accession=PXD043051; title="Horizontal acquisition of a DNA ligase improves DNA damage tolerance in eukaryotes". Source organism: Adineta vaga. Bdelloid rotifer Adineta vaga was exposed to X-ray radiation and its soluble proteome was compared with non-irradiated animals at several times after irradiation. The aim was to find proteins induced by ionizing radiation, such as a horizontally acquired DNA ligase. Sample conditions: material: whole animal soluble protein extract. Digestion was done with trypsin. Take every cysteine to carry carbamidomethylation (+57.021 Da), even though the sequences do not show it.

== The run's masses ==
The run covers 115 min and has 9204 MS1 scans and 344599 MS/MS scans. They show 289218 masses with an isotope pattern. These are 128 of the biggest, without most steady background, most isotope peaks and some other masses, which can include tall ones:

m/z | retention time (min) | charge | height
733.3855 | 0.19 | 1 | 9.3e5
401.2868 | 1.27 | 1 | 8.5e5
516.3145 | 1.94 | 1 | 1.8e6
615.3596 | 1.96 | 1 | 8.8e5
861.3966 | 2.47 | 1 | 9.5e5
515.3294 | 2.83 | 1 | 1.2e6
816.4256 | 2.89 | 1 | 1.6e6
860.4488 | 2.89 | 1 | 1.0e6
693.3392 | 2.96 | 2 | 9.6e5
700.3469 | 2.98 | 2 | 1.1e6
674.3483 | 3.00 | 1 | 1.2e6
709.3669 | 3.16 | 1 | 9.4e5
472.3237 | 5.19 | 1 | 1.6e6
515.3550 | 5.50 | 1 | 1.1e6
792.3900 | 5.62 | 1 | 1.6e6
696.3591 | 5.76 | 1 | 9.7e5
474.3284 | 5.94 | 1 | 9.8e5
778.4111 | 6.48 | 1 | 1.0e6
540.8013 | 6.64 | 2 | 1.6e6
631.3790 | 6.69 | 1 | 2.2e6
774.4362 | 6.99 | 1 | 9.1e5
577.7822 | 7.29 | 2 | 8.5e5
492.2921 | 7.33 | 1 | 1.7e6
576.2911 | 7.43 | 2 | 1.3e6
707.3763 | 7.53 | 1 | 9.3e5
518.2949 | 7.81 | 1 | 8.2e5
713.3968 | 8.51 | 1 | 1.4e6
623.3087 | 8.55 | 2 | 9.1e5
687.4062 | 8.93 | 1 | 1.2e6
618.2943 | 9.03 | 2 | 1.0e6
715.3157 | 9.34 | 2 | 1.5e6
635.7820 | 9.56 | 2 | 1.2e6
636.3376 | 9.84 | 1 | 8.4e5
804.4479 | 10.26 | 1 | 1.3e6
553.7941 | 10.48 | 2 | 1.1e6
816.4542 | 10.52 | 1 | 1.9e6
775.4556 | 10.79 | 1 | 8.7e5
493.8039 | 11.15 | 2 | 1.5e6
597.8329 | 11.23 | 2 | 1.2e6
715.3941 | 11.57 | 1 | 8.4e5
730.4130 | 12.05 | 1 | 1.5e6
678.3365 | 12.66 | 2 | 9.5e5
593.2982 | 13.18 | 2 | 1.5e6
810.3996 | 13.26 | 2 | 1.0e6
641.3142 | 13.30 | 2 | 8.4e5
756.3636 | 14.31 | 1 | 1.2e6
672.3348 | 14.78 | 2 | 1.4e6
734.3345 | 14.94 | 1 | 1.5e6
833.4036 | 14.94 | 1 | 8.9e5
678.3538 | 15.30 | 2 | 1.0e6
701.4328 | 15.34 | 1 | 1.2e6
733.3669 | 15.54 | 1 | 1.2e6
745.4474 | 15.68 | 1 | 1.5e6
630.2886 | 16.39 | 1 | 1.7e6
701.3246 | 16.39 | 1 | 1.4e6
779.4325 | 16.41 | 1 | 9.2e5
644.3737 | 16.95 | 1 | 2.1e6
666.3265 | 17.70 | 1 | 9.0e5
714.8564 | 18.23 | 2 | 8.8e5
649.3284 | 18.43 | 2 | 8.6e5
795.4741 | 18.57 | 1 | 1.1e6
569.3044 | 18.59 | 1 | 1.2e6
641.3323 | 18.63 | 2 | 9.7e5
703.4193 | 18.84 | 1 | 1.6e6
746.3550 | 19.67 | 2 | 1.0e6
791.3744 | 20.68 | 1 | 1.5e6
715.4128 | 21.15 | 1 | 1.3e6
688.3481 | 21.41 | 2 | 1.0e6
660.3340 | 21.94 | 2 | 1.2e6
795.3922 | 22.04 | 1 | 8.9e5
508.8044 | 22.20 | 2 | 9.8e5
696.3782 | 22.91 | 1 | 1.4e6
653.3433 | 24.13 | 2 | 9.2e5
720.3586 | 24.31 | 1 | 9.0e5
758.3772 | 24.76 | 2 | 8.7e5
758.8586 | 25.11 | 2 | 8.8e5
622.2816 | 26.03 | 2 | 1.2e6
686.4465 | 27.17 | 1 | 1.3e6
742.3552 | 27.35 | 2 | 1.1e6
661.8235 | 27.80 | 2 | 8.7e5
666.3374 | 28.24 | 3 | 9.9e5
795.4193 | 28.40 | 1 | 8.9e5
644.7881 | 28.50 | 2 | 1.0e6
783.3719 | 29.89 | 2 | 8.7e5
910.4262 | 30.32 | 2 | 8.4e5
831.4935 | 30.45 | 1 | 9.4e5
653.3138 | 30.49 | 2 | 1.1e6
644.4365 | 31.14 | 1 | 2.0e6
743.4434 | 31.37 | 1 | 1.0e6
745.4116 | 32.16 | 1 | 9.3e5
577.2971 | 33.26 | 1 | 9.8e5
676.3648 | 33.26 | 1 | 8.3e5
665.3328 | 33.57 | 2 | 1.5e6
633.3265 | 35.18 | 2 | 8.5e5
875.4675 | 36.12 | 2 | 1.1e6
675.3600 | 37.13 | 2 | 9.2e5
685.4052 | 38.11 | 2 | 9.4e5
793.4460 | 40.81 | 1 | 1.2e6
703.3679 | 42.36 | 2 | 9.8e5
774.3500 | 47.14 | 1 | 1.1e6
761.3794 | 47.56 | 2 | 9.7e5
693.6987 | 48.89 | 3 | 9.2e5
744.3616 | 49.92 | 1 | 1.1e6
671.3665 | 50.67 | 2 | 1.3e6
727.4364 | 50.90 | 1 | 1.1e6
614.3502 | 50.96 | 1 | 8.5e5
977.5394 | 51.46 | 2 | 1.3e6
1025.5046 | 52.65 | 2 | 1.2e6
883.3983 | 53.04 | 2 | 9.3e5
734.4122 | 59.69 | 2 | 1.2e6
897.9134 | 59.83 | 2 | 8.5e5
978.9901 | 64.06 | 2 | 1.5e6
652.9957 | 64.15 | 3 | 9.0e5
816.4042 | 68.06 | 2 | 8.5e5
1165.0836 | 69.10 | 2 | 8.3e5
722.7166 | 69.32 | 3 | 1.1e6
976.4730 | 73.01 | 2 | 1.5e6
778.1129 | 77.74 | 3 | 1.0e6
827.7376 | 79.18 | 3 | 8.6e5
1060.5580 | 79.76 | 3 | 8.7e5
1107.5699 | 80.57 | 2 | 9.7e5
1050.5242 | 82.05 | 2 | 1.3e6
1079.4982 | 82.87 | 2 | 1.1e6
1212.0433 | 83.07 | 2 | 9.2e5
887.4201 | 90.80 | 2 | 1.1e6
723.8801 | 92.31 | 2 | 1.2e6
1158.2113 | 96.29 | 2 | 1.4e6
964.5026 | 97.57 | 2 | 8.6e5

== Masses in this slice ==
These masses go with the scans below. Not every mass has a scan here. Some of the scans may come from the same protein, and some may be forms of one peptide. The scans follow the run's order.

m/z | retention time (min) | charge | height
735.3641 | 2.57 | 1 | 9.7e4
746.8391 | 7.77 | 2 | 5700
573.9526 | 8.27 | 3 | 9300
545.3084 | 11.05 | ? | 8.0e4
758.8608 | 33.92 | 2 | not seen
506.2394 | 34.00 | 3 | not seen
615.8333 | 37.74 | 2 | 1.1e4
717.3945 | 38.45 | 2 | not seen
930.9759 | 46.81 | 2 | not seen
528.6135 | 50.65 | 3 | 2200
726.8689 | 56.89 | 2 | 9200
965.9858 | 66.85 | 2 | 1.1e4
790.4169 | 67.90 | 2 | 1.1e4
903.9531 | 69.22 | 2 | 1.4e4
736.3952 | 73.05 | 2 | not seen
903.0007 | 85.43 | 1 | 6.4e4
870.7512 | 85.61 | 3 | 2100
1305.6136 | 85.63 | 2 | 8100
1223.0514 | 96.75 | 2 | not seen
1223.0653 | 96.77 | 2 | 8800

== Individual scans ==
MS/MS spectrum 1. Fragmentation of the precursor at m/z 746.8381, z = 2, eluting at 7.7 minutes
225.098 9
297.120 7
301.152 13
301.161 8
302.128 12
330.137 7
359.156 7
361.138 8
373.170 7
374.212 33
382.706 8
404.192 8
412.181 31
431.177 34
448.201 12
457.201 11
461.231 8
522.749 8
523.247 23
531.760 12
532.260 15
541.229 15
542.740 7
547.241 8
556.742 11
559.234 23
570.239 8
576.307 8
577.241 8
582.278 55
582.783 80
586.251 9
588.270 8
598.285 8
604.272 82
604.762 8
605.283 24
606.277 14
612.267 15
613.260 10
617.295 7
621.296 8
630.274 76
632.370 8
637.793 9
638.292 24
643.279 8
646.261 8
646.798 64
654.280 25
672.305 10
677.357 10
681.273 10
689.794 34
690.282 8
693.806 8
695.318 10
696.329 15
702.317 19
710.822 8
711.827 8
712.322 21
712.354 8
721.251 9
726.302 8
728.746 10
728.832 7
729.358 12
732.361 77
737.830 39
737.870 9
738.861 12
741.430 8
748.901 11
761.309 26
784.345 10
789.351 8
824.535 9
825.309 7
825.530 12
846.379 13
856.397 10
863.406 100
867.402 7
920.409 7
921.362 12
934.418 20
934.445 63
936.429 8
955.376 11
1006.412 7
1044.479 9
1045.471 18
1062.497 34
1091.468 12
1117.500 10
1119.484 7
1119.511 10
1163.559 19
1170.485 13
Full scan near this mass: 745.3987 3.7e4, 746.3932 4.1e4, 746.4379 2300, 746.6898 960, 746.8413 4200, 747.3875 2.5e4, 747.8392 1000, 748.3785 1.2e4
What it could be:
1) AEETQAMKDDAQR 99%
Source protein: AAA+ ATPase domain-containing protein (EDS130_LOCUS13316, A0A814K4U0, Adineta ricciae)
Annotation: y7 863.406; y5 604.272; y6 732.361; b6 630.274; y11^2+ 646.798; y8 934.445; y10^2+ 582.278; parent-H2O^2+ 737.830; b4 431.177; y9 1062.497; y3 374.212; b7 761.309; y11-NH3^2+ 638.292; b5 559.234; y9-NH3^2+ 523.247; y12-H2O^2+ 702.317; y10 1163.559; y9-NH3 1045.471; b5-H2O 541.229; b6-H2O 612.267; y9^2+ 13C 532.260; int. TQA 301.152; y7-NH3 846.379; y9^2+ 531.760; a10 1091.468; y9-H2O 1044.479; y11-H2O^2+ 637.793; y5-H2O 586.251; y9-H2O^2+ 522.749; b10 1119.484; int. ETQ 359.156

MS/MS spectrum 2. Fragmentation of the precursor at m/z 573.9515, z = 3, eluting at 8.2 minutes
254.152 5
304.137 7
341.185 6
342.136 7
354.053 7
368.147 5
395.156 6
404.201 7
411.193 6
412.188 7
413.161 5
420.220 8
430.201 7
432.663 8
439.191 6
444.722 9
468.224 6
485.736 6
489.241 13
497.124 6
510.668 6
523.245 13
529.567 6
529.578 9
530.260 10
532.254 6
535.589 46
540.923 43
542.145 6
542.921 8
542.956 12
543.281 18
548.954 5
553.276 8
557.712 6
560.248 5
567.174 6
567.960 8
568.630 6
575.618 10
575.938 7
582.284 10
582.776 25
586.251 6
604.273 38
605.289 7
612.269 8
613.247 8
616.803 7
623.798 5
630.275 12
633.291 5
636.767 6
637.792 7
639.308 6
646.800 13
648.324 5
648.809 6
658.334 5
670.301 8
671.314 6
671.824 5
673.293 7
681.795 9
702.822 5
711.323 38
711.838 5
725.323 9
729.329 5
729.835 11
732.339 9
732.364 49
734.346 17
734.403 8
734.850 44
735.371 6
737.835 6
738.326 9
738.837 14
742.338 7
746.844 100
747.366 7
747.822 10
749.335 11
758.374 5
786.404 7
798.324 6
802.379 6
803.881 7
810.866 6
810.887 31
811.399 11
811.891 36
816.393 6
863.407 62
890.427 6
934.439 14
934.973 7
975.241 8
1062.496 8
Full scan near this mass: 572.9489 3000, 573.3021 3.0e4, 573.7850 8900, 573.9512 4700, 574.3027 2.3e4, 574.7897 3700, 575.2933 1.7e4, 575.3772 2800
Against scan 1, the neutral mass is about 227.17 Da heavier. Shared peaks include scan 1's y5, y6, y7, y8, y9, y10^2+ and y11^2+. Moved by the same mass: scan 1's b4 to 658.334 (b6 here), b5 to 786.404 (b7 here).
What it could be:
1) VKAEETQAMKDDAQR 99%
Source protein: AAA+ ATPase domain-containing protein (EDS130_LOCUS13316, A0A814K4U0, Adineta ricciae)
Annotation: y13^2+ 746.844; y7 863.407; y6 732.364; y5 604.273; y12^2+ 711.323; y14^2+ 810.887; y8 934.439; y4 489.241; y9-NH3^2+ 523.245; y11^2+ 646.800; y10^2+ 582.284; y13-NH3^2+ 738.326; b8-H2O^2+ 420.220; y9 1062.496; b7 786.404; y11-H2O^2+ 637.792; y13-H2O^2+ 737.835; b9-H2O^2+ 485.736; y5-H2O 586.251; y14-NH3^2+ 802.379; b6 658.334

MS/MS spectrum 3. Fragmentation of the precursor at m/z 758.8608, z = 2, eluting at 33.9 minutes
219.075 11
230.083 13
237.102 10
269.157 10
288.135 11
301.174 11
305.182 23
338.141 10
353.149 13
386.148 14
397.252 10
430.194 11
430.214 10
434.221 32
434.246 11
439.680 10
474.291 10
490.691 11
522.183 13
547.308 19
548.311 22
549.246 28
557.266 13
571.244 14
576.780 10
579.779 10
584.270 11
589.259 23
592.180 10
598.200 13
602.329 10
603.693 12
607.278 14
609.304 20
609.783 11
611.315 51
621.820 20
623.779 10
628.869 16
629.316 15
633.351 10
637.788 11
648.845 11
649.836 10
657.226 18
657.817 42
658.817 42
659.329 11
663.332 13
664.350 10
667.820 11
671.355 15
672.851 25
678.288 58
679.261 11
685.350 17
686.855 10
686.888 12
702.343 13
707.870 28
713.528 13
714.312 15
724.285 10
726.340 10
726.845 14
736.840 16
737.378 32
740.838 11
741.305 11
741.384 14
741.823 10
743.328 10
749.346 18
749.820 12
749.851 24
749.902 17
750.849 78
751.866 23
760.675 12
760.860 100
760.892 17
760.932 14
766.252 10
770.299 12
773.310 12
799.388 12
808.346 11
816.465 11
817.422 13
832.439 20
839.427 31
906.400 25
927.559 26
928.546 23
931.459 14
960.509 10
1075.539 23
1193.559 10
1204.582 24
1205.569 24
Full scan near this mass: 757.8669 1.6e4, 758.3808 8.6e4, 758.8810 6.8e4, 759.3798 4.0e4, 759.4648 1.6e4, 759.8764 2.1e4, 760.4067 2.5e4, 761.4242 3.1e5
What it could be:
1) LERPDLDEEMNR 90%
Source protein: AAA+ ATPase domain-containing protein (EDS130_LOCUS13316, A0A814K4U0, Adineta ricciae)
Annotation: y5 678.288; b5 611.315; b7 839.427; y4 549.246; y7 906.400; parent-H2O^2+ 749.851; y10^2+ 637.788

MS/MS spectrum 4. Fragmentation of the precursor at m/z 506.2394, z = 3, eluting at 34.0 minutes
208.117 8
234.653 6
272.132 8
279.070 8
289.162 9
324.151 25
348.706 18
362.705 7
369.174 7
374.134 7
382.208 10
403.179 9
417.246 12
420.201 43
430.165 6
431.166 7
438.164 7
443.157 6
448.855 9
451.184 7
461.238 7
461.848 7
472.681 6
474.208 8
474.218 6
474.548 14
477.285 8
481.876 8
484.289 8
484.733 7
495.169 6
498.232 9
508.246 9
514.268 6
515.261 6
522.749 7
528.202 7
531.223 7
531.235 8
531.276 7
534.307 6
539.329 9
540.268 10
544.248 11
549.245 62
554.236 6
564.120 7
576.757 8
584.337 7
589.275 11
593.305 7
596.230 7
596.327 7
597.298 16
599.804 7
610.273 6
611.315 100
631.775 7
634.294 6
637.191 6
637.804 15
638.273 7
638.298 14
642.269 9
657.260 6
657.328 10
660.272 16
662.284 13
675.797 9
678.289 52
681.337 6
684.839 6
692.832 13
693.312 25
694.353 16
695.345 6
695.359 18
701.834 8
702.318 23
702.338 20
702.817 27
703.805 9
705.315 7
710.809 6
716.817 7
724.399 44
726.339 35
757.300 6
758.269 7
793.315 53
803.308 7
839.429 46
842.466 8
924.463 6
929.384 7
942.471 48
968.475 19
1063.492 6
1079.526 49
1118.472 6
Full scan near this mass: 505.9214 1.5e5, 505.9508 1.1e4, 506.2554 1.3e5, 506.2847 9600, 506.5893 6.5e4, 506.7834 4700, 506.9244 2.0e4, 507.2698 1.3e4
Same neutral mass as scan 3, at another charge and at about the same time. Shared peaks include that scan's b5, b7, y4 and y5.
What it could be:
1) LERPDLDEEMNR 99%
Source protein: AAA+ ATPase domain-containing protein (EDS130_LOCUS13316, A0A814K4U0, Adineta ricciae)
Annotation: b5 611.315; y4 549.245; y6 793.315; y5 678.289; b7 839.429; b6 724.399; y3 420.201; y11^2+ 13C 702.817; y11-H2O^2+ 693.312; y11^2+ 702.318; b8 968.475; y5-H2O 660.272; y10^2+ 637.804; b3-NH3 382.208; y2 289.162; y3-NH3 403.179; int. ERPD 498.232; y2-NH3 272.132; y4-H2O 531.235; b8^2+ 484.733; b5-H2O 593.305; b6^2+ 362.705; y9 1118.472

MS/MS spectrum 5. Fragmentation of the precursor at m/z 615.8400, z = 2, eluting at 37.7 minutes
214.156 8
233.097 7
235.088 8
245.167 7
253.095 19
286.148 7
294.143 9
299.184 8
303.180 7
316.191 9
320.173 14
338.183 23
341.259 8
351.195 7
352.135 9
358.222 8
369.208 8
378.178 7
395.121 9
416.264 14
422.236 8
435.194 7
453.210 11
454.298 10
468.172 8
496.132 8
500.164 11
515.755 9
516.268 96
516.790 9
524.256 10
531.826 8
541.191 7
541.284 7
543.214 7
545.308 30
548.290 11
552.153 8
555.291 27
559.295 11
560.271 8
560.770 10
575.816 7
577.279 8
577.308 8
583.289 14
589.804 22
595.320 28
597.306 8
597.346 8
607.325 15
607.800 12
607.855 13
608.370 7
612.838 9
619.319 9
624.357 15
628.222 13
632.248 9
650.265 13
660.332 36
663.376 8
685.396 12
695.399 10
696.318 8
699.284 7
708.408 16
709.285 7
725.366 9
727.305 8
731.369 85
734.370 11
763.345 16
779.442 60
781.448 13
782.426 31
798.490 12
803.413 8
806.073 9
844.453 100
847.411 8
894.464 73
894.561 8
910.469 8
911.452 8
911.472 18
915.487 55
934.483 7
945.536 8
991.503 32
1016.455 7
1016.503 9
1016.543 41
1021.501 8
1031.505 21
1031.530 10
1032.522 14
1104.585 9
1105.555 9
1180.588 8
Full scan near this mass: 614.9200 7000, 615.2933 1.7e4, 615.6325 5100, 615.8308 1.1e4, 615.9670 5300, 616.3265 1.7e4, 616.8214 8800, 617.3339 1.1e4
What it could be:
1) LTTALADEQIR 99%
Source protein: AAA+ ATPase domain-containing protein (EDS130_LOCUS13316, A0A814K4U0, Adineta ricciae)
Annotation: y7 844.453; y6 731.369; y8 915.487; y9 1016.543; y5 660.332; y4 545.308; parent-NH3^2+ 607.325; y3 416.264; y10^2+ 559.295; b3 316.191; b4-H2O 369.208

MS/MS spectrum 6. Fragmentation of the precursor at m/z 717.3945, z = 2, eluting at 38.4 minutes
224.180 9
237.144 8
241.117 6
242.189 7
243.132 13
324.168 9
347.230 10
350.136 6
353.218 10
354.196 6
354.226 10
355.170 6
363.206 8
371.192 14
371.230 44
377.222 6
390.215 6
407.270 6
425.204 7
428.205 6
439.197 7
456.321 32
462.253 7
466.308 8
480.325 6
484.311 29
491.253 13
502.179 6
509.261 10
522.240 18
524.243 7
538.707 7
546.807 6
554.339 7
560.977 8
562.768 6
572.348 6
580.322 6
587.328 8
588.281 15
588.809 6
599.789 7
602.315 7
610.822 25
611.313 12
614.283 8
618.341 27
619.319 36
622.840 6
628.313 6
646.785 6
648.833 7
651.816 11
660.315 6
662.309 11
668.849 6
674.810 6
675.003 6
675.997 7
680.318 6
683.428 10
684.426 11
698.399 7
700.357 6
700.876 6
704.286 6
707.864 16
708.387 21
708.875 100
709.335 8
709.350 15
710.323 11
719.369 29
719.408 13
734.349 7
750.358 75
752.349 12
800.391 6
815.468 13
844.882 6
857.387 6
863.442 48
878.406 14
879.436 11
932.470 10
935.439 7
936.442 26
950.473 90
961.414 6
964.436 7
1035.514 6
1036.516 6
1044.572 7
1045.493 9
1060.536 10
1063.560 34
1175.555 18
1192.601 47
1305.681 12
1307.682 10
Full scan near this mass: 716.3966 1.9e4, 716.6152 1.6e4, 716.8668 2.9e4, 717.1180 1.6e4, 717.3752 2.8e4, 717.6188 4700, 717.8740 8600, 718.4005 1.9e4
What it could be:
1) KLEISIMQTQSR 99%
Source protein: AAA+ ATPase domain-containing protein (EDS130_LOCUS13316, A0A814K4U0, Adineta ricciae)
Annotation: parent-NH3^2+ 708.875; y8 950.473; y6 750.358; y7 863.442; y10 1192.601; b3 371.230; y5 619.319; y9 1063.560; a4 456.321; b4 484.311; parent-H2O^2+ 708.387; y10-NH3 1175.555; y10-NH3^2+ 588.281; y4 491.253; b7 815.468; y11 1305.681; b6 684.426; y8-H2O 932.470; b3-H2O 353.218; b4-H2O 466.308; b9 1044.572; b2 242.189; y3 390.215; b3-NH3 354.196

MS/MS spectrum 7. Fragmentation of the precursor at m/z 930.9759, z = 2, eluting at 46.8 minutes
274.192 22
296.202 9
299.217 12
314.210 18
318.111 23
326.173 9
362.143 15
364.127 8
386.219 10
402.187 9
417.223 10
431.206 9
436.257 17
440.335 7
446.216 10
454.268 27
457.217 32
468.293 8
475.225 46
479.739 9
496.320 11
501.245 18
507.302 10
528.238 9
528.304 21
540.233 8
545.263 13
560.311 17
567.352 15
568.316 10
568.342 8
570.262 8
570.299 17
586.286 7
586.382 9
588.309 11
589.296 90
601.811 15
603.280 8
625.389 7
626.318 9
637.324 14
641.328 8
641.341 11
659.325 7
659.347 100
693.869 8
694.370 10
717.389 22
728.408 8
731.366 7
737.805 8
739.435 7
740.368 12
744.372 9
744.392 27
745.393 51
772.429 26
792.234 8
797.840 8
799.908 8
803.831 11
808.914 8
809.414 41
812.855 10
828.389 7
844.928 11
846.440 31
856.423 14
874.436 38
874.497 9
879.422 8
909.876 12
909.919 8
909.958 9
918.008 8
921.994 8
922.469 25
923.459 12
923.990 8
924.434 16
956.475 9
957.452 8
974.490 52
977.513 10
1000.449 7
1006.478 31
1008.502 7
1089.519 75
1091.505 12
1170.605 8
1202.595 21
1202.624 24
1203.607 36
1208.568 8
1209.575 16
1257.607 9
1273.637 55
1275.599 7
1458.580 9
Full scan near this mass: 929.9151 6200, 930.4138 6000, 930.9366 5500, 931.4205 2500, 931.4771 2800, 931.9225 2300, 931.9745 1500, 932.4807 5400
What it could be:
1) LMETLAIDQEKADEVR 99%
Source protein: AAA+ ATPase domain-containing protein (EDS130_LOCUS13316, A0A814K4U0, Adineta ricciae)
Annotation: b6 659.347; y5 589.296; y9 1089.519; y11 1273.637; y8 974.490; b4 475.225; y15^2+ 874.436; b4-H2O 457.217; y7 846.440; y13^2+ 744.392; b7 772.429; parent-NH3^2+ 922.469; y2 274.192; y6 717.389; y10 1202.595; a5 560.311; b5-H2O 570.299; int. MET 362.143; y10^2+ 601.811; y11^2+ 637.324; y9^2+ 545.263; b5 588.309; y12^2+ 13C 694.370; y8-H2O 956.475; y12^2+ 693.869; b6-H2O 641.328; y14^2+ 808.914; y14-H2O^2+ 799.908; y8-NH3 957.452

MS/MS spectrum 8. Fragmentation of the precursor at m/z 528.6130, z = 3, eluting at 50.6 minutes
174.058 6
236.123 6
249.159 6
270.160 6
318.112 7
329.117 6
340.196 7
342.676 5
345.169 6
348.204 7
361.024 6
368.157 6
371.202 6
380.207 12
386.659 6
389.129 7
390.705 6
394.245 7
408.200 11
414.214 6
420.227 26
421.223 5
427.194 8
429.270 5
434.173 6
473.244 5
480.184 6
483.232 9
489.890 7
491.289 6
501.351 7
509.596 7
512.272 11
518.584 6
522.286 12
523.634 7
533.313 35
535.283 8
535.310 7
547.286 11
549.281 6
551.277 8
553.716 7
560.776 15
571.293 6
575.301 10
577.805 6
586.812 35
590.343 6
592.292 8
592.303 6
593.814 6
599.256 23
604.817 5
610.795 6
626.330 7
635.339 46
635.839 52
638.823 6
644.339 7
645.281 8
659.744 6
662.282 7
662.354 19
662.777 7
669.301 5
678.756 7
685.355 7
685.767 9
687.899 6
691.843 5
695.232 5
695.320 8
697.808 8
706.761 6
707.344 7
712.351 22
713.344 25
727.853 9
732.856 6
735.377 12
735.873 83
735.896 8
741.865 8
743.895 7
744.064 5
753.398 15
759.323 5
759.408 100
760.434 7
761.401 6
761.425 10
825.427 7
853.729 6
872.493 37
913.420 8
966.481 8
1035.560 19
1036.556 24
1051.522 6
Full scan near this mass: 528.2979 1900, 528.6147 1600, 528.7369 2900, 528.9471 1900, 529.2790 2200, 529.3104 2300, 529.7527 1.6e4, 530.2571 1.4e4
What it could be:
1) LSNPHYLPEICIK 99%
Source protein: AAA+ ATPase domain-containing protein (EDS130_LOCUS13316, A0A814K4U0, Adineta ricciae)
Annotation: y6 759.408; y12^2+ 735.873; y10^2+ 13C 635.839; y10^2+ 635.339; y7 872.493; y9^2+ 586.812; y4 533.313; y3 420.227; b6 712.351; y5 662.354; y8 1035.560; y6^2+ 380.207; b6-NH3 695.320; y5-H2O 644.339; b7 825.427; y10-H2O^2+ 626.330; b9 1051.522; y9-H2O^2+ 577.805; int. HYL 414.214; b5 549.281; y6-H2O^2+ 371.202

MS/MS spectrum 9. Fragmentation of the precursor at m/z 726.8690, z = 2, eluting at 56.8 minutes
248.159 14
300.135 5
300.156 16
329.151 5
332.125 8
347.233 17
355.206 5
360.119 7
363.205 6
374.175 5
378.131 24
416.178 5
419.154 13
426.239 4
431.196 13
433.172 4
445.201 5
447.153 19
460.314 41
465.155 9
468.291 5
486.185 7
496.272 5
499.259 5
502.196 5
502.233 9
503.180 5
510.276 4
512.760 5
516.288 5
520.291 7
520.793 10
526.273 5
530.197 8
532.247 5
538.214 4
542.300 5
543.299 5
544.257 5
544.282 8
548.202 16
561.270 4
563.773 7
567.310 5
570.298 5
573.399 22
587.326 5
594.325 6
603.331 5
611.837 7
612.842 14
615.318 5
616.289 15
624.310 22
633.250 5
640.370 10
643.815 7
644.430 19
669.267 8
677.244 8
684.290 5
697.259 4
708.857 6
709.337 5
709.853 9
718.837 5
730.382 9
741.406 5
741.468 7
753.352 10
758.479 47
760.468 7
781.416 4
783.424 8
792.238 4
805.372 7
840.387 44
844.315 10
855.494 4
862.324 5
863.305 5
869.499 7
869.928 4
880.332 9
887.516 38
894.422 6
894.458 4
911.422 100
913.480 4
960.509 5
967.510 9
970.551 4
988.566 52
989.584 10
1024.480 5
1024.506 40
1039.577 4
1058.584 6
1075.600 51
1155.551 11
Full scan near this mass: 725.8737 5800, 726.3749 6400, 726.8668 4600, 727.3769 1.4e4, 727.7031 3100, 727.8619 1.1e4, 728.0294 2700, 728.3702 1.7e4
What it could be:
1) DDFSTENAILVTK 99%
Source protein: AAA+ ATPase domain-containing protein (EDS130_LOCUS13316, A0A814K4U0, Adineta ricciae)
Annotation: y9 988.566; y10 1075.600; y7 758.479; y4 460.314; y8 887.516; b3 378.131; y5 573.399; y6 644.430; b4-H2O 447.153; y3 347.233; b5-H2O 548.202; y2 248.159; b8 880.332; b4 465.155; b6-H2O 677.244; y11^2+ 611.837; b3-H2O 360.119; y8-H2O 869.499; y10-NH3 1058.584; int. TENA 416.178; b8-H2O 862.324; y11-NH3^2+ 603.331; b8-NH3 863.305; y9-H2O 970.551
Probable co-eluting peptide: GLEMIASENFTSR, charge 2, m/z 727.85; its peaks: b3 300.156; b4 431.196; b5 544.282; b6 615.318; y5 624.310; y6 753.352; y7 840.387; y8 911.422; y9 1024.506; y10 1155.551

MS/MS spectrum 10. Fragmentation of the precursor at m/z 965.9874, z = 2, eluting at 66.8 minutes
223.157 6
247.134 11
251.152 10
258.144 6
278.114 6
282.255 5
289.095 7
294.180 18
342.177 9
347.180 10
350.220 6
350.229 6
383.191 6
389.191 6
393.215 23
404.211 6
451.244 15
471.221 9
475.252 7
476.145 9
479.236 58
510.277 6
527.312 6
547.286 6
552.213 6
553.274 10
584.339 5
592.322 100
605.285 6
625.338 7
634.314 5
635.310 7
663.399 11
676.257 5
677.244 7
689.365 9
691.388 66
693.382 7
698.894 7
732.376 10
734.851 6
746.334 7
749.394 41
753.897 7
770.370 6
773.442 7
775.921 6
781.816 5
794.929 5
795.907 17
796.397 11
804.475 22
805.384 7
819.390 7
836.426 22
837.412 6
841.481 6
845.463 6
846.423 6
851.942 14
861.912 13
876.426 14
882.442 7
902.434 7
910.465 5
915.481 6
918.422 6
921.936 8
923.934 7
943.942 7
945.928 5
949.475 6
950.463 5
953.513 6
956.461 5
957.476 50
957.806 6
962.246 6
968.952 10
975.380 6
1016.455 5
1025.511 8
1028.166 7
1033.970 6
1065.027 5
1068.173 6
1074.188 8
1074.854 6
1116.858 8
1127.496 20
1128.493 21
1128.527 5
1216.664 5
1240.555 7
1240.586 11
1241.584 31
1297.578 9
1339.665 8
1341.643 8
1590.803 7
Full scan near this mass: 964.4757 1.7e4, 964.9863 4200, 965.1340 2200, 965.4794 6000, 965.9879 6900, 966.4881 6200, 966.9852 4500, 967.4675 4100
What it could be:
1) NNLHLVLCMSPVGSSFR 99%
Source protein: AAA+ ATPase domain-containing protein (EDS130_LOCUS13316, A0A814K4U0, Adineta ricciae)
Annotation: b5 592.322; b6 691.388; b4 479.236; parent-NH3^2+ 957.476; y7 749.394; b7 804.475; y8 836.426; y10 13C 1128.493; y10 1127.496; a4 451.244; y15^2+ 851.942; a6 663.399; y11 1240.586; b15-H2O^2+ 796.397; y5 553.274; int. LH 251.152; b3 342.177; y6-NH3 635.310; int. LH-CO 223.157; int. HLV 350.220

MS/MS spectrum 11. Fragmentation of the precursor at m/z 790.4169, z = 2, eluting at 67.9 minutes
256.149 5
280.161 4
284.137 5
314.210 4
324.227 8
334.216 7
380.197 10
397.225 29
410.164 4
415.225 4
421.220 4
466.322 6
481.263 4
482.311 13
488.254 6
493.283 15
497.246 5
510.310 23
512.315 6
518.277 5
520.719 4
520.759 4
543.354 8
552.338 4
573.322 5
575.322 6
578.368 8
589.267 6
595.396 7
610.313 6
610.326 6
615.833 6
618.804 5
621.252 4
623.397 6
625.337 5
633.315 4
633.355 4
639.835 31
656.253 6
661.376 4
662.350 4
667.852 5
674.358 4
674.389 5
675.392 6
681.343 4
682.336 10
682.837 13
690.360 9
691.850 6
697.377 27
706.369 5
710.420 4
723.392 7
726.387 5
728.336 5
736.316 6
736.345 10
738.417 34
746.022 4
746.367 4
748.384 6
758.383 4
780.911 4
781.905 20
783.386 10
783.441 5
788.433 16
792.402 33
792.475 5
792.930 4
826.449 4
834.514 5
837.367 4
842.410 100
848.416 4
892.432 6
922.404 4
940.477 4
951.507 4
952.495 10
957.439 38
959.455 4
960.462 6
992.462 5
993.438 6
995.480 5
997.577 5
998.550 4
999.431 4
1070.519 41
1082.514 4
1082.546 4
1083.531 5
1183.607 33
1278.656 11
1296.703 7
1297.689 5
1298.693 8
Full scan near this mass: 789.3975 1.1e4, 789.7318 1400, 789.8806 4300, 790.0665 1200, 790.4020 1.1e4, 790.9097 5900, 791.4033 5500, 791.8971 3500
What it could be:
1) WPLIIDPQEQANR 99%
Source protein: AAA+ ATPase domain-containing protein (EDS130_LOCUS13316, A0A814K4U0, Adineta ricciae)
Annotation: y7 842.410; y9 1070.519; y8 957.439; b6 738.417; y10 1183.607; y11-H2O^2+ 639.835; b3 397.225; y12^2+ 697.377; b4 510.310; parent-NH3^2+ 781.905; a4 482.311; y11-H2O 1278.656; int. PLI 324.227; y11 1296.703; a5 595.396; b5 623.397; y4 488.254; a2 256.149; y6-NH3 728.336; b2 284.137; a6 710.420; int. PLIID 552.338

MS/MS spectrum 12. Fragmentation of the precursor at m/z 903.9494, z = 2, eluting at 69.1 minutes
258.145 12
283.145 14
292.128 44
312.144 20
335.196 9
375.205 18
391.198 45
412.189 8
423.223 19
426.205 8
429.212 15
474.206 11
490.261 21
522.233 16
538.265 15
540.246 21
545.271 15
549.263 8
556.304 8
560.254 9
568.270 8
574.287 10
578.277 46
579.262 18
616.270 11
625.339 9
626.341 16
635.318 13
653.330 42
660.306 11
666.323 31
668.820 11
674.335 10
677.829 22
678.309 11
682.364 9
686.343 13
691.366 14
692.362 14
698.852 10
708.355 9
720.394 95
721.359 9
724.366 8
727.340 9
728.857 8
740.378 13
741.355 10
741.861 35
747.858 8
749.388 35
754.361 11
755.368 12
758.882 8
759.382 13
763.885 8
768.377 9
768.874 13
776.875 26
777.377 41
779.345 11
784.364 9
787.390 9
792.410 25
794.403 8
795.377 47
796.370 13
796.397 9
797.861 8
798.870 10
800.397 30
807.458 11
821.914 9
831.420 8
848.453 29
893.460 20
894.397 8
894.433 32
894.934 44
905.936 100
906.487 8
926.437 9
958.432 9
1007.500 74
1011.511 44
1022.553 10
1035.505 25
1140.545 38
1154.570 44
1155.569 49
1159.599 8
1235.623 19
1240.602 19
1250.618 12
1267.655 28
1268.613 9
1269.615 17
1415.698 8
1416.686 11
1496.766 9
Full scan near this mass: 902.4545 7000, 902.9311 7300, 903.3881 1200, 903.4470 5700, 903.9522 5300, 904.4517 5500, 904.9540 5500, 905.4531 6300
What it could be:
1) YFTQLFNTTIENSTK 99%
Source protein: AAA+ ATPase domain-containing protein (EDS130_LOCUS13316, A0A814K4U0, Adineta ricciae)
Annotation: y9 1007.500; y10 13C 1155.569; y5 578.277; y10 1154.570; b5 653.330; b6 800.397; y11 1267.655; y7 792.410; b4 540.246; y8 893.460; int. LFN 375.205; b4-H2O 522.233; y6 691.366; a2 283.145; y13-NH3^2+ 740.378; b5-H2O 635.318; y11-NH3 1250.618; y6-NH3 674.335; y3 335.196; y13 1496.766; a5 625.339; b3 412.189

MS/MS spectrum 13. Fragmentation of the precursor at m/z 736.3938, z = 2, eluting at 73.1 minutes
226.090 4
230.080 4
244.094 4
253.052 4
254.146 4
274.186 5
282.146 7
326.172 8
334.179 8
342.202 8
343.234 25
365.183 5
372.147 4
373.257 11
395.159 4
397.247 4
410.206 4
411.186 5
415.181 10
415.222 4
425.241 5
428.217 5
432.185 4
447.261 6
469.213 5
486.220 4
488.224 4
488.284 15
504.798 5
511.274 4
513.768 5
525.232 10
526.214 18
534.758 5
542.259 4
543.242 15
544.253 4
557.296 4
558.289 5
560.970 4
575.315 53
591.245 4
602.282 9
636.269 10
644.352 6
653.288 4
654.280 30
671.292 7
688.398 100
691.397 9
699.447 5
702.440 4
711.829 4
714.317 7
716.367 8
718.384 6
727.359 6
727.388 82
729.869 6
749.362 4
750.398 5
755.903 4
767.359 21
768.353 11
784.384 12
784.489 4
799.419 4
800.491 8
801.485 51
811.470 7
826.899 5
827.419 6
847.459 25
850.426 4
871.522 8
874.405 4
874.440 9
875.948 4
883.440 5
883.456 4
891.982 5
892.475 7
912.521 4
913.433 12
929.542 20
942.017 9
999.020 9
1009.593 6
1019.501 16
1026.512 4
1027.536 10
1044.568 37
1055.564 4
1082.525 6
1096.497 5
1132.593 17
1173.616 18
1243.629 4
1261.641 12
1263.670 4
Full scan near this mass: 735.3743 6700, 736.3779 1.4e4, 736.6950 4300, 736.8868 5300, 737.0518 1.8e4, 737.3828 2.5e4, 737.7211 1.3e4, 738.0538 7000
What it could be:
1) QGLEDQILSDVVR 99%
Source protein: AAA+ ATPase domain-containing protein (EDS130_LOCUS13316, A0A814K4U0, Adineta ricciae)
Annotation: y6 688.398; parent-H2O^2+ 727.388; y5 575.315; y7 801.485; y9 1044.568; b6-NH3 654.280; b7-NH3 767.359; y8 929.542; b5-NH3 526.214; y10 1173.616; y4 488.284; b5 543.242; b7 784.384; y3 373.257; b5-H2O 525.232; int. GLED 415.181; y9-NH3 1027.536; b3-NH3 282.146; b4 428.217; b4-NH3 411.186; y5-NH3 558.289; y2 274.186; b6-H2O 653.288; b4-H2O 410.206; y8-NH3 912.521; int. LEDQ 486.220; int. LSDV 415.222; int. DQ 244.094

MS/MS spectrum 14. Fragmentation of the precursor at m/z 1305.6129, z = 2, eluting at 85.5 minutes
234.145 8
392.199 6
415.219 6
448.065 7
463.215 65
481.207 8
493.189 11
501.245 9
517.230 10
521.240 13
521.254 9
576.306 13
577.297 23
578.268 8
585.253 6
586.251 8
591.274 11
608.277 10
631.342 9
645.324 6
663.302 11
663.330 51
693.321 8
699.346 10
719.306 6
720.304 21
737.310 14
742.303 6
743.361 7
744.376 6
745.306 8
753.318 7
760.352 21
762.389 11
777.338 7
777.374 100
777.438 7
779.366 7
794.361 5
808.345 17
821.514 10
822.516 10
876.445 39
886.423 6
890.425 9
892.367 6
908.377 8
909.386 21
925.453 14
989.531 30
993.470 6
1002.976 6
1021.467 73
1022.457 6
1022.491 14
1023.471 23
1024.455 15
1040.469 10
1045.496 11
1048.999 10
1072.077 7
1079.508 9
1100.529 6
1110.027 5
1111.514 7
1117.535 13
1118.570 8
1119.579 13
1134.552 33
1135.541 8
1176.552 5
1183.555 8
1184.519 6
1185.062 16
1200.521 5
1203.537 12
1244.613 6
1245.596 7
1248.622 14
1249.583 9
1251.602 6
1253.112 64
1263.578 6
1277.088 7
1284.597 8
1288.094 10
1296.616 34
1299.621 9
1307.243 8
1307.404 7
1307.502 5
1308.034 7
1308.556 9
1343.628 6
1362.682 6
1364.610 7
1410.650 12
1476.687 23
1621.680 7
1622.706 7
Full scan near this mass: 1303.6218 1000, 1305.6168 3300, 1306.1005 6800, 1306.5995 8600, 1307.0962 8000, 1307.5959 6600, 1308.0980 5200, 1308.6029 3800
What it could be:
1) MLFESEGNILDNEELVNSLNDSK 99%
Source protein: AAA+ ATPase domain-containing protein (EDS130_LOCUS13316, A0A814K4U0, Adineta ricciae)
Annotation: y7 777.374; b9 1021.467; y4 463.215; y6 663.330; y8 876.445; parent-H2O^2+ 1296.616; b10 1134.552; y9 989.531; y13 1476.687; y7-NH3 760.352; b6 737.310; y5 576.306; b4 521.240; b10-NH3 1117.535; y19^2+ 1045.496; b5 608.277; b11 1249.583; y10 1118.570; b8 908.377; y21^2+ 1183.555; y2 234.145; b14 1621.680; y6-H2O 645.324; y12-H2O 1343.628; b6-H2O 719.306; y18-NH3^2+ 993.470; b3 392.199; y20^2+ 1110.027
Probable co-eluting peptide: LALAFDMYDYNNTGTIDTNEMAK, charge 2, m/z 1306.08; its peaks: b6 631.342; y6 693.321; b7 762.389; y7 808.345; b8 925.453; y10 1079.508; b10 1203.537

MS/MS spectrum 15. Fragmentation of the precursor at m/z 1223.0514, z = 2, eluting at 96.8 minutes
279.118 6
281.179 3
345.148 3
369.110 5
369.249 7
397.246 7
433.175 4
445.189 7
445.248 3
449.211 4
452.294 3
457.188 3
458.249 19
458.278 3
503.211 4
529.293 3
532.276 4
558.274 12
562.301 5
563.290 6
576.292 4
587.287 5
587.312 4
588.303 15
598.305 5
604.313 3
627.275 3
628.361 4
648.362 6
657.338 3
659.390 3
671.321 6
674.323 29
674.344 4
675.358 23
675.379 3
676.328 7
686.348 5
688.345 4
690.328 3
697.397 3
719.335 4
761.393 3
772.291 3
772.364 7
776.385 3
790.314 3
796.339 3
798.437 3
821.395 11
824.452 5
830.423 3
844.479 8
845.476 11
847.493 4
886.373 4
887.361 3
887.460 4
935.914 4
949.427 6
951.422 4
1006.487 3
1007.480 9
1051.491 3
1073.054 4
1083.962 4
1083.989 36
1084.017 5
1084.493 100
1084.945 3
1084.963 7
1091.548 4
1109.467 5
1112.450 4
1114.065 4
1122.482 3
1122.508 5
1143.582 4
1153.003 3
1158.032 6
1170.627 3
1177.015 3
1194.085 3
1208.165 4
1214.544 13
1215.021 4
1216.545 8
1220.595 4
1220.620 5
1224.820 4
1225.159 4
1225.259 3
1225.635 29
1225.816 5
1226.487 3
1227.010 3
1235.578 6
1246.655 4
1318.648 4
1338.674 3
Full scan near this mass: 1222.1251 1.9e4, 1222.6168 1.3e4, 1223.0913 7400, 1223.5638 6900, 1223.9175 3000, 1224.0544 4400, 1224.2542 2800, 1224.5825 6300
What it could be:
1) MFPSLVNCCTLDWFSEWPR 99%
Source protein: AAA+ ATPase domain-containing protein (EDS130_LOCUS13316, A0A814K4U0, Adineta ricciae)
Annotation: y17^2+ 1083.989; y5 674.323; b6 675.358; y3 458.249; parent-NH3^2+ 1214.544; b5-H2O 558.274; y6 821.395; y7 1007.480; int. PSLV 397.246; b4-H2O 445.189; b7-NH3 772.364; y9 1235.578; b2 279.118; b8 949.427; int. PSLVNC 671.321; y8 1122.508; y4 587.287; b9 1109.467; b5 576.292; y10-H2O 1318.648; b6-H2O 657.338; int. FPSL 445.248

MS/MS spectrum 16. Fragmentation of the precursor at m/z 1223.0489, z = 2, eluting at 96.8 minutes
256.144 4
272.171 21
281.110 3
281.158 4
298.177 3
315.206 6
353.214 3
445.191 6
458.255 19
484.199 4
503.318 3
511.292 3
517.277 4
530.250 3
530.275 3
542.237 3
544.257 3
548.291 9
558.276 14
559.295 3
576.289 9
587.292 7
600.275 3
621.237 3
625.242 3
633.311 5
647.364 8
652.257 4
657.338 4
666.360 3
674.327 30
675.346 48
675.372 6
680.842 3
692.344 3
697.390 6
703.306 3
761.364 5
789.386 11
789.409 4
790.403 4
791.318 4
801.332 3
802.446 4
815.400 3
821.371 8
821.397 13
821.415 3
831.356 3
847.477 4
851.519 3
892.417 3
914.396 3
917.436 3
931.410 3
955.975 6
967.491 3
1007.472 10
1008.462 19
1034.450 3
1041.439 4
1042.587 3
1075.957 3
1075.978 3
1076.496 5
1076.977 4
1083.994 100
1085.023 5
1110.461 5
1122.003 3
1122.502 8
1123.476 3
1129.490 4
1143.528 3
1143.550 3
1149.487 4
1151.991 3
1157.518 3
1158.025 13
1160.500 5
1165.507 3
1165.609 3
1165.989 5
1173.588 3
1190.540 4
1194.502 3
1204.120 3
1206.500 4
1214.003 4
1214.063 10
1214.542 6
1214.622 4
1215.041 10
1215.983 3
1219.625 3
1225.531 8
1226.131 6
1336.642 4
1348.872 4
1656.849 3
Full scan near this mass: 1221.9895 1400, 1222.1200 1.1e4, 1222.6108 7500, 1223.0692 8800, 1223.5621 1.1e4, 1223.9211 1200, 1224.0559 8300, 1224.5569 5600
Same precursor as scan 15 and at about the same time. Recurring here: scan 15's b6, y3, y4, y5, y6, y7, y8 and y17^2+.
What it could be:
1) MFPSLVNCCTLDWFSEWPR 99%
Source protein: AAA+ ATPase domain-containing protein (EDS130_LOCUS13316, A0A814K4U0, Adineta ricciae)
Annotation: y17^2+ 1083.994; b6 675.346; y5 674.327; y2 272.171; y3 458.255; b5-H2O 558.276; y6 821.397; b7 789.386; parent-NH3^2+ 13C 1215.041; parent-H2O^2+ 1214.063; y7 1007.472; a5 548.291; b5 576.289; y8 1122.502; y4 587.292; parent-NH3^2+ 1214.542; b4-H2O 445.191; b6-H2O 657.338; y10 1336.642; b8-H2O 931.410; int. PSLVN 511.292; int. PSL 298.177; y18^2+ 1157.518

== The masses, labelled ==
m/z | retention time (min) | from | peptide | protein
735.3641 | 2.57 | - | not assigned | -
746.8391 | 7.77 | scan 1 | AEETQAMKDDAQR | AAA+ ATPase domain-containing protein (A0A814K4U0)
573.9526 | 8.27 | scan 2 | VKAEETQAMKDDAQR | AAA+ ATPase domain-containing protein (A0A814K4U0)
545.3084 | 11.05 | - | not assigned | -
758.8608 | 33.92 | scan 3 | LERPDLDEEMNR | AAA+ ATPase domain-containing protein (A0A814K4U0)
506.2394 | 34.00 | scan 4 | LERPDLDEEMNR | AAA+ ATPase domain-containing protein (A0A814K4U0)
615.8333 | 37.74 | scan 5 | LTTALADEQIR | AAA+ ATPase domain-containing protein (A0A814K4U0)
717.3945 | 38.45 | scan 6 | KLEISIMQTQSR | AAA+ ATPase domain-containing protein (A0A814K4U0)
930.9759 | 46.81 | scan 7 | LMETLAIDQEKADEVR | AAA+ ATPase domain-containing protein (A0A814K4U0)
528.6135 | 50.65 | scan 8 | LSNPHYLPEICIK | AAA+ ATPase domain-containing protein (A0A814K4U0)
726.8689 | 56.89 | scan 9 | DDFSTENAILVTK | AAA+ ATPase domain-containing protein (A0A814K4U0)
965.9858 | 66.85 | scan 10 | NNLHLVLCMSPVGSSFR | AAA+ ATPase domain-containing protein (A0A814K4U0)
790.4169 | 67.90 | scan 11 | WPLIIDPQEQANR | AAA+ ATPase domain-containing protein (A0A814K4U0)
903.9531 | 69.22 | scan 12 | YFTQLFNTTIENSTK | AAA+ ATPase domain-containing protein (A0A814K4U0)
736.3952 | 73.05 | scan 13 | QGLEDQILSDVVR | AAA+ ATPase domain-containing protein (A0A814K4U0)
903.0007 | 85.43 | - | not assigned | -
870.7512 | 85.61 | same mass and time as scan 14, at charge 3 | MLFESEGNILDNEELVNSLNDSK | AAA+ ATPase domain-containing protein (A0A814K4U0)
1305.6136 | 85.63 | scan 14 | MLFESEGNILDNEELVNSLNDSK | AAA+ ATPase domain-containing protein (A0A814K4U0)
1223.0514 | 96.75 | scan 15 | MFPSLVNCCTLDWFSEWPR | AAA+ ATPase domain-containing protein (A0A814K4U0)
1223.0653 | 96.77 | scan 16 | MFPSLVNCCTLDWFSEWPR | AAA+ ATPase domain-containing protein (A0A814K4U0)

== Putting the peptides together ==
- Scans 1, 2, 3, 4, 5, 6, 7, 8, 9, 10, 11, 12, 13, 14, 15 and 16: 14 peptides of AAA+ ATPase domain-containing protein (EDS130_LOCUS13316, A0A814K4U0, Adineta ricciae). These scans cover residues 2567-2583, 2588-2606, 2729-2744, 2756-2770, 2948-2959, 2966-2976, 3058-3070, 3074-3086, 3172-3184, 3195-3219, 3241-3263 and 3320-3334 of its 4143 residues.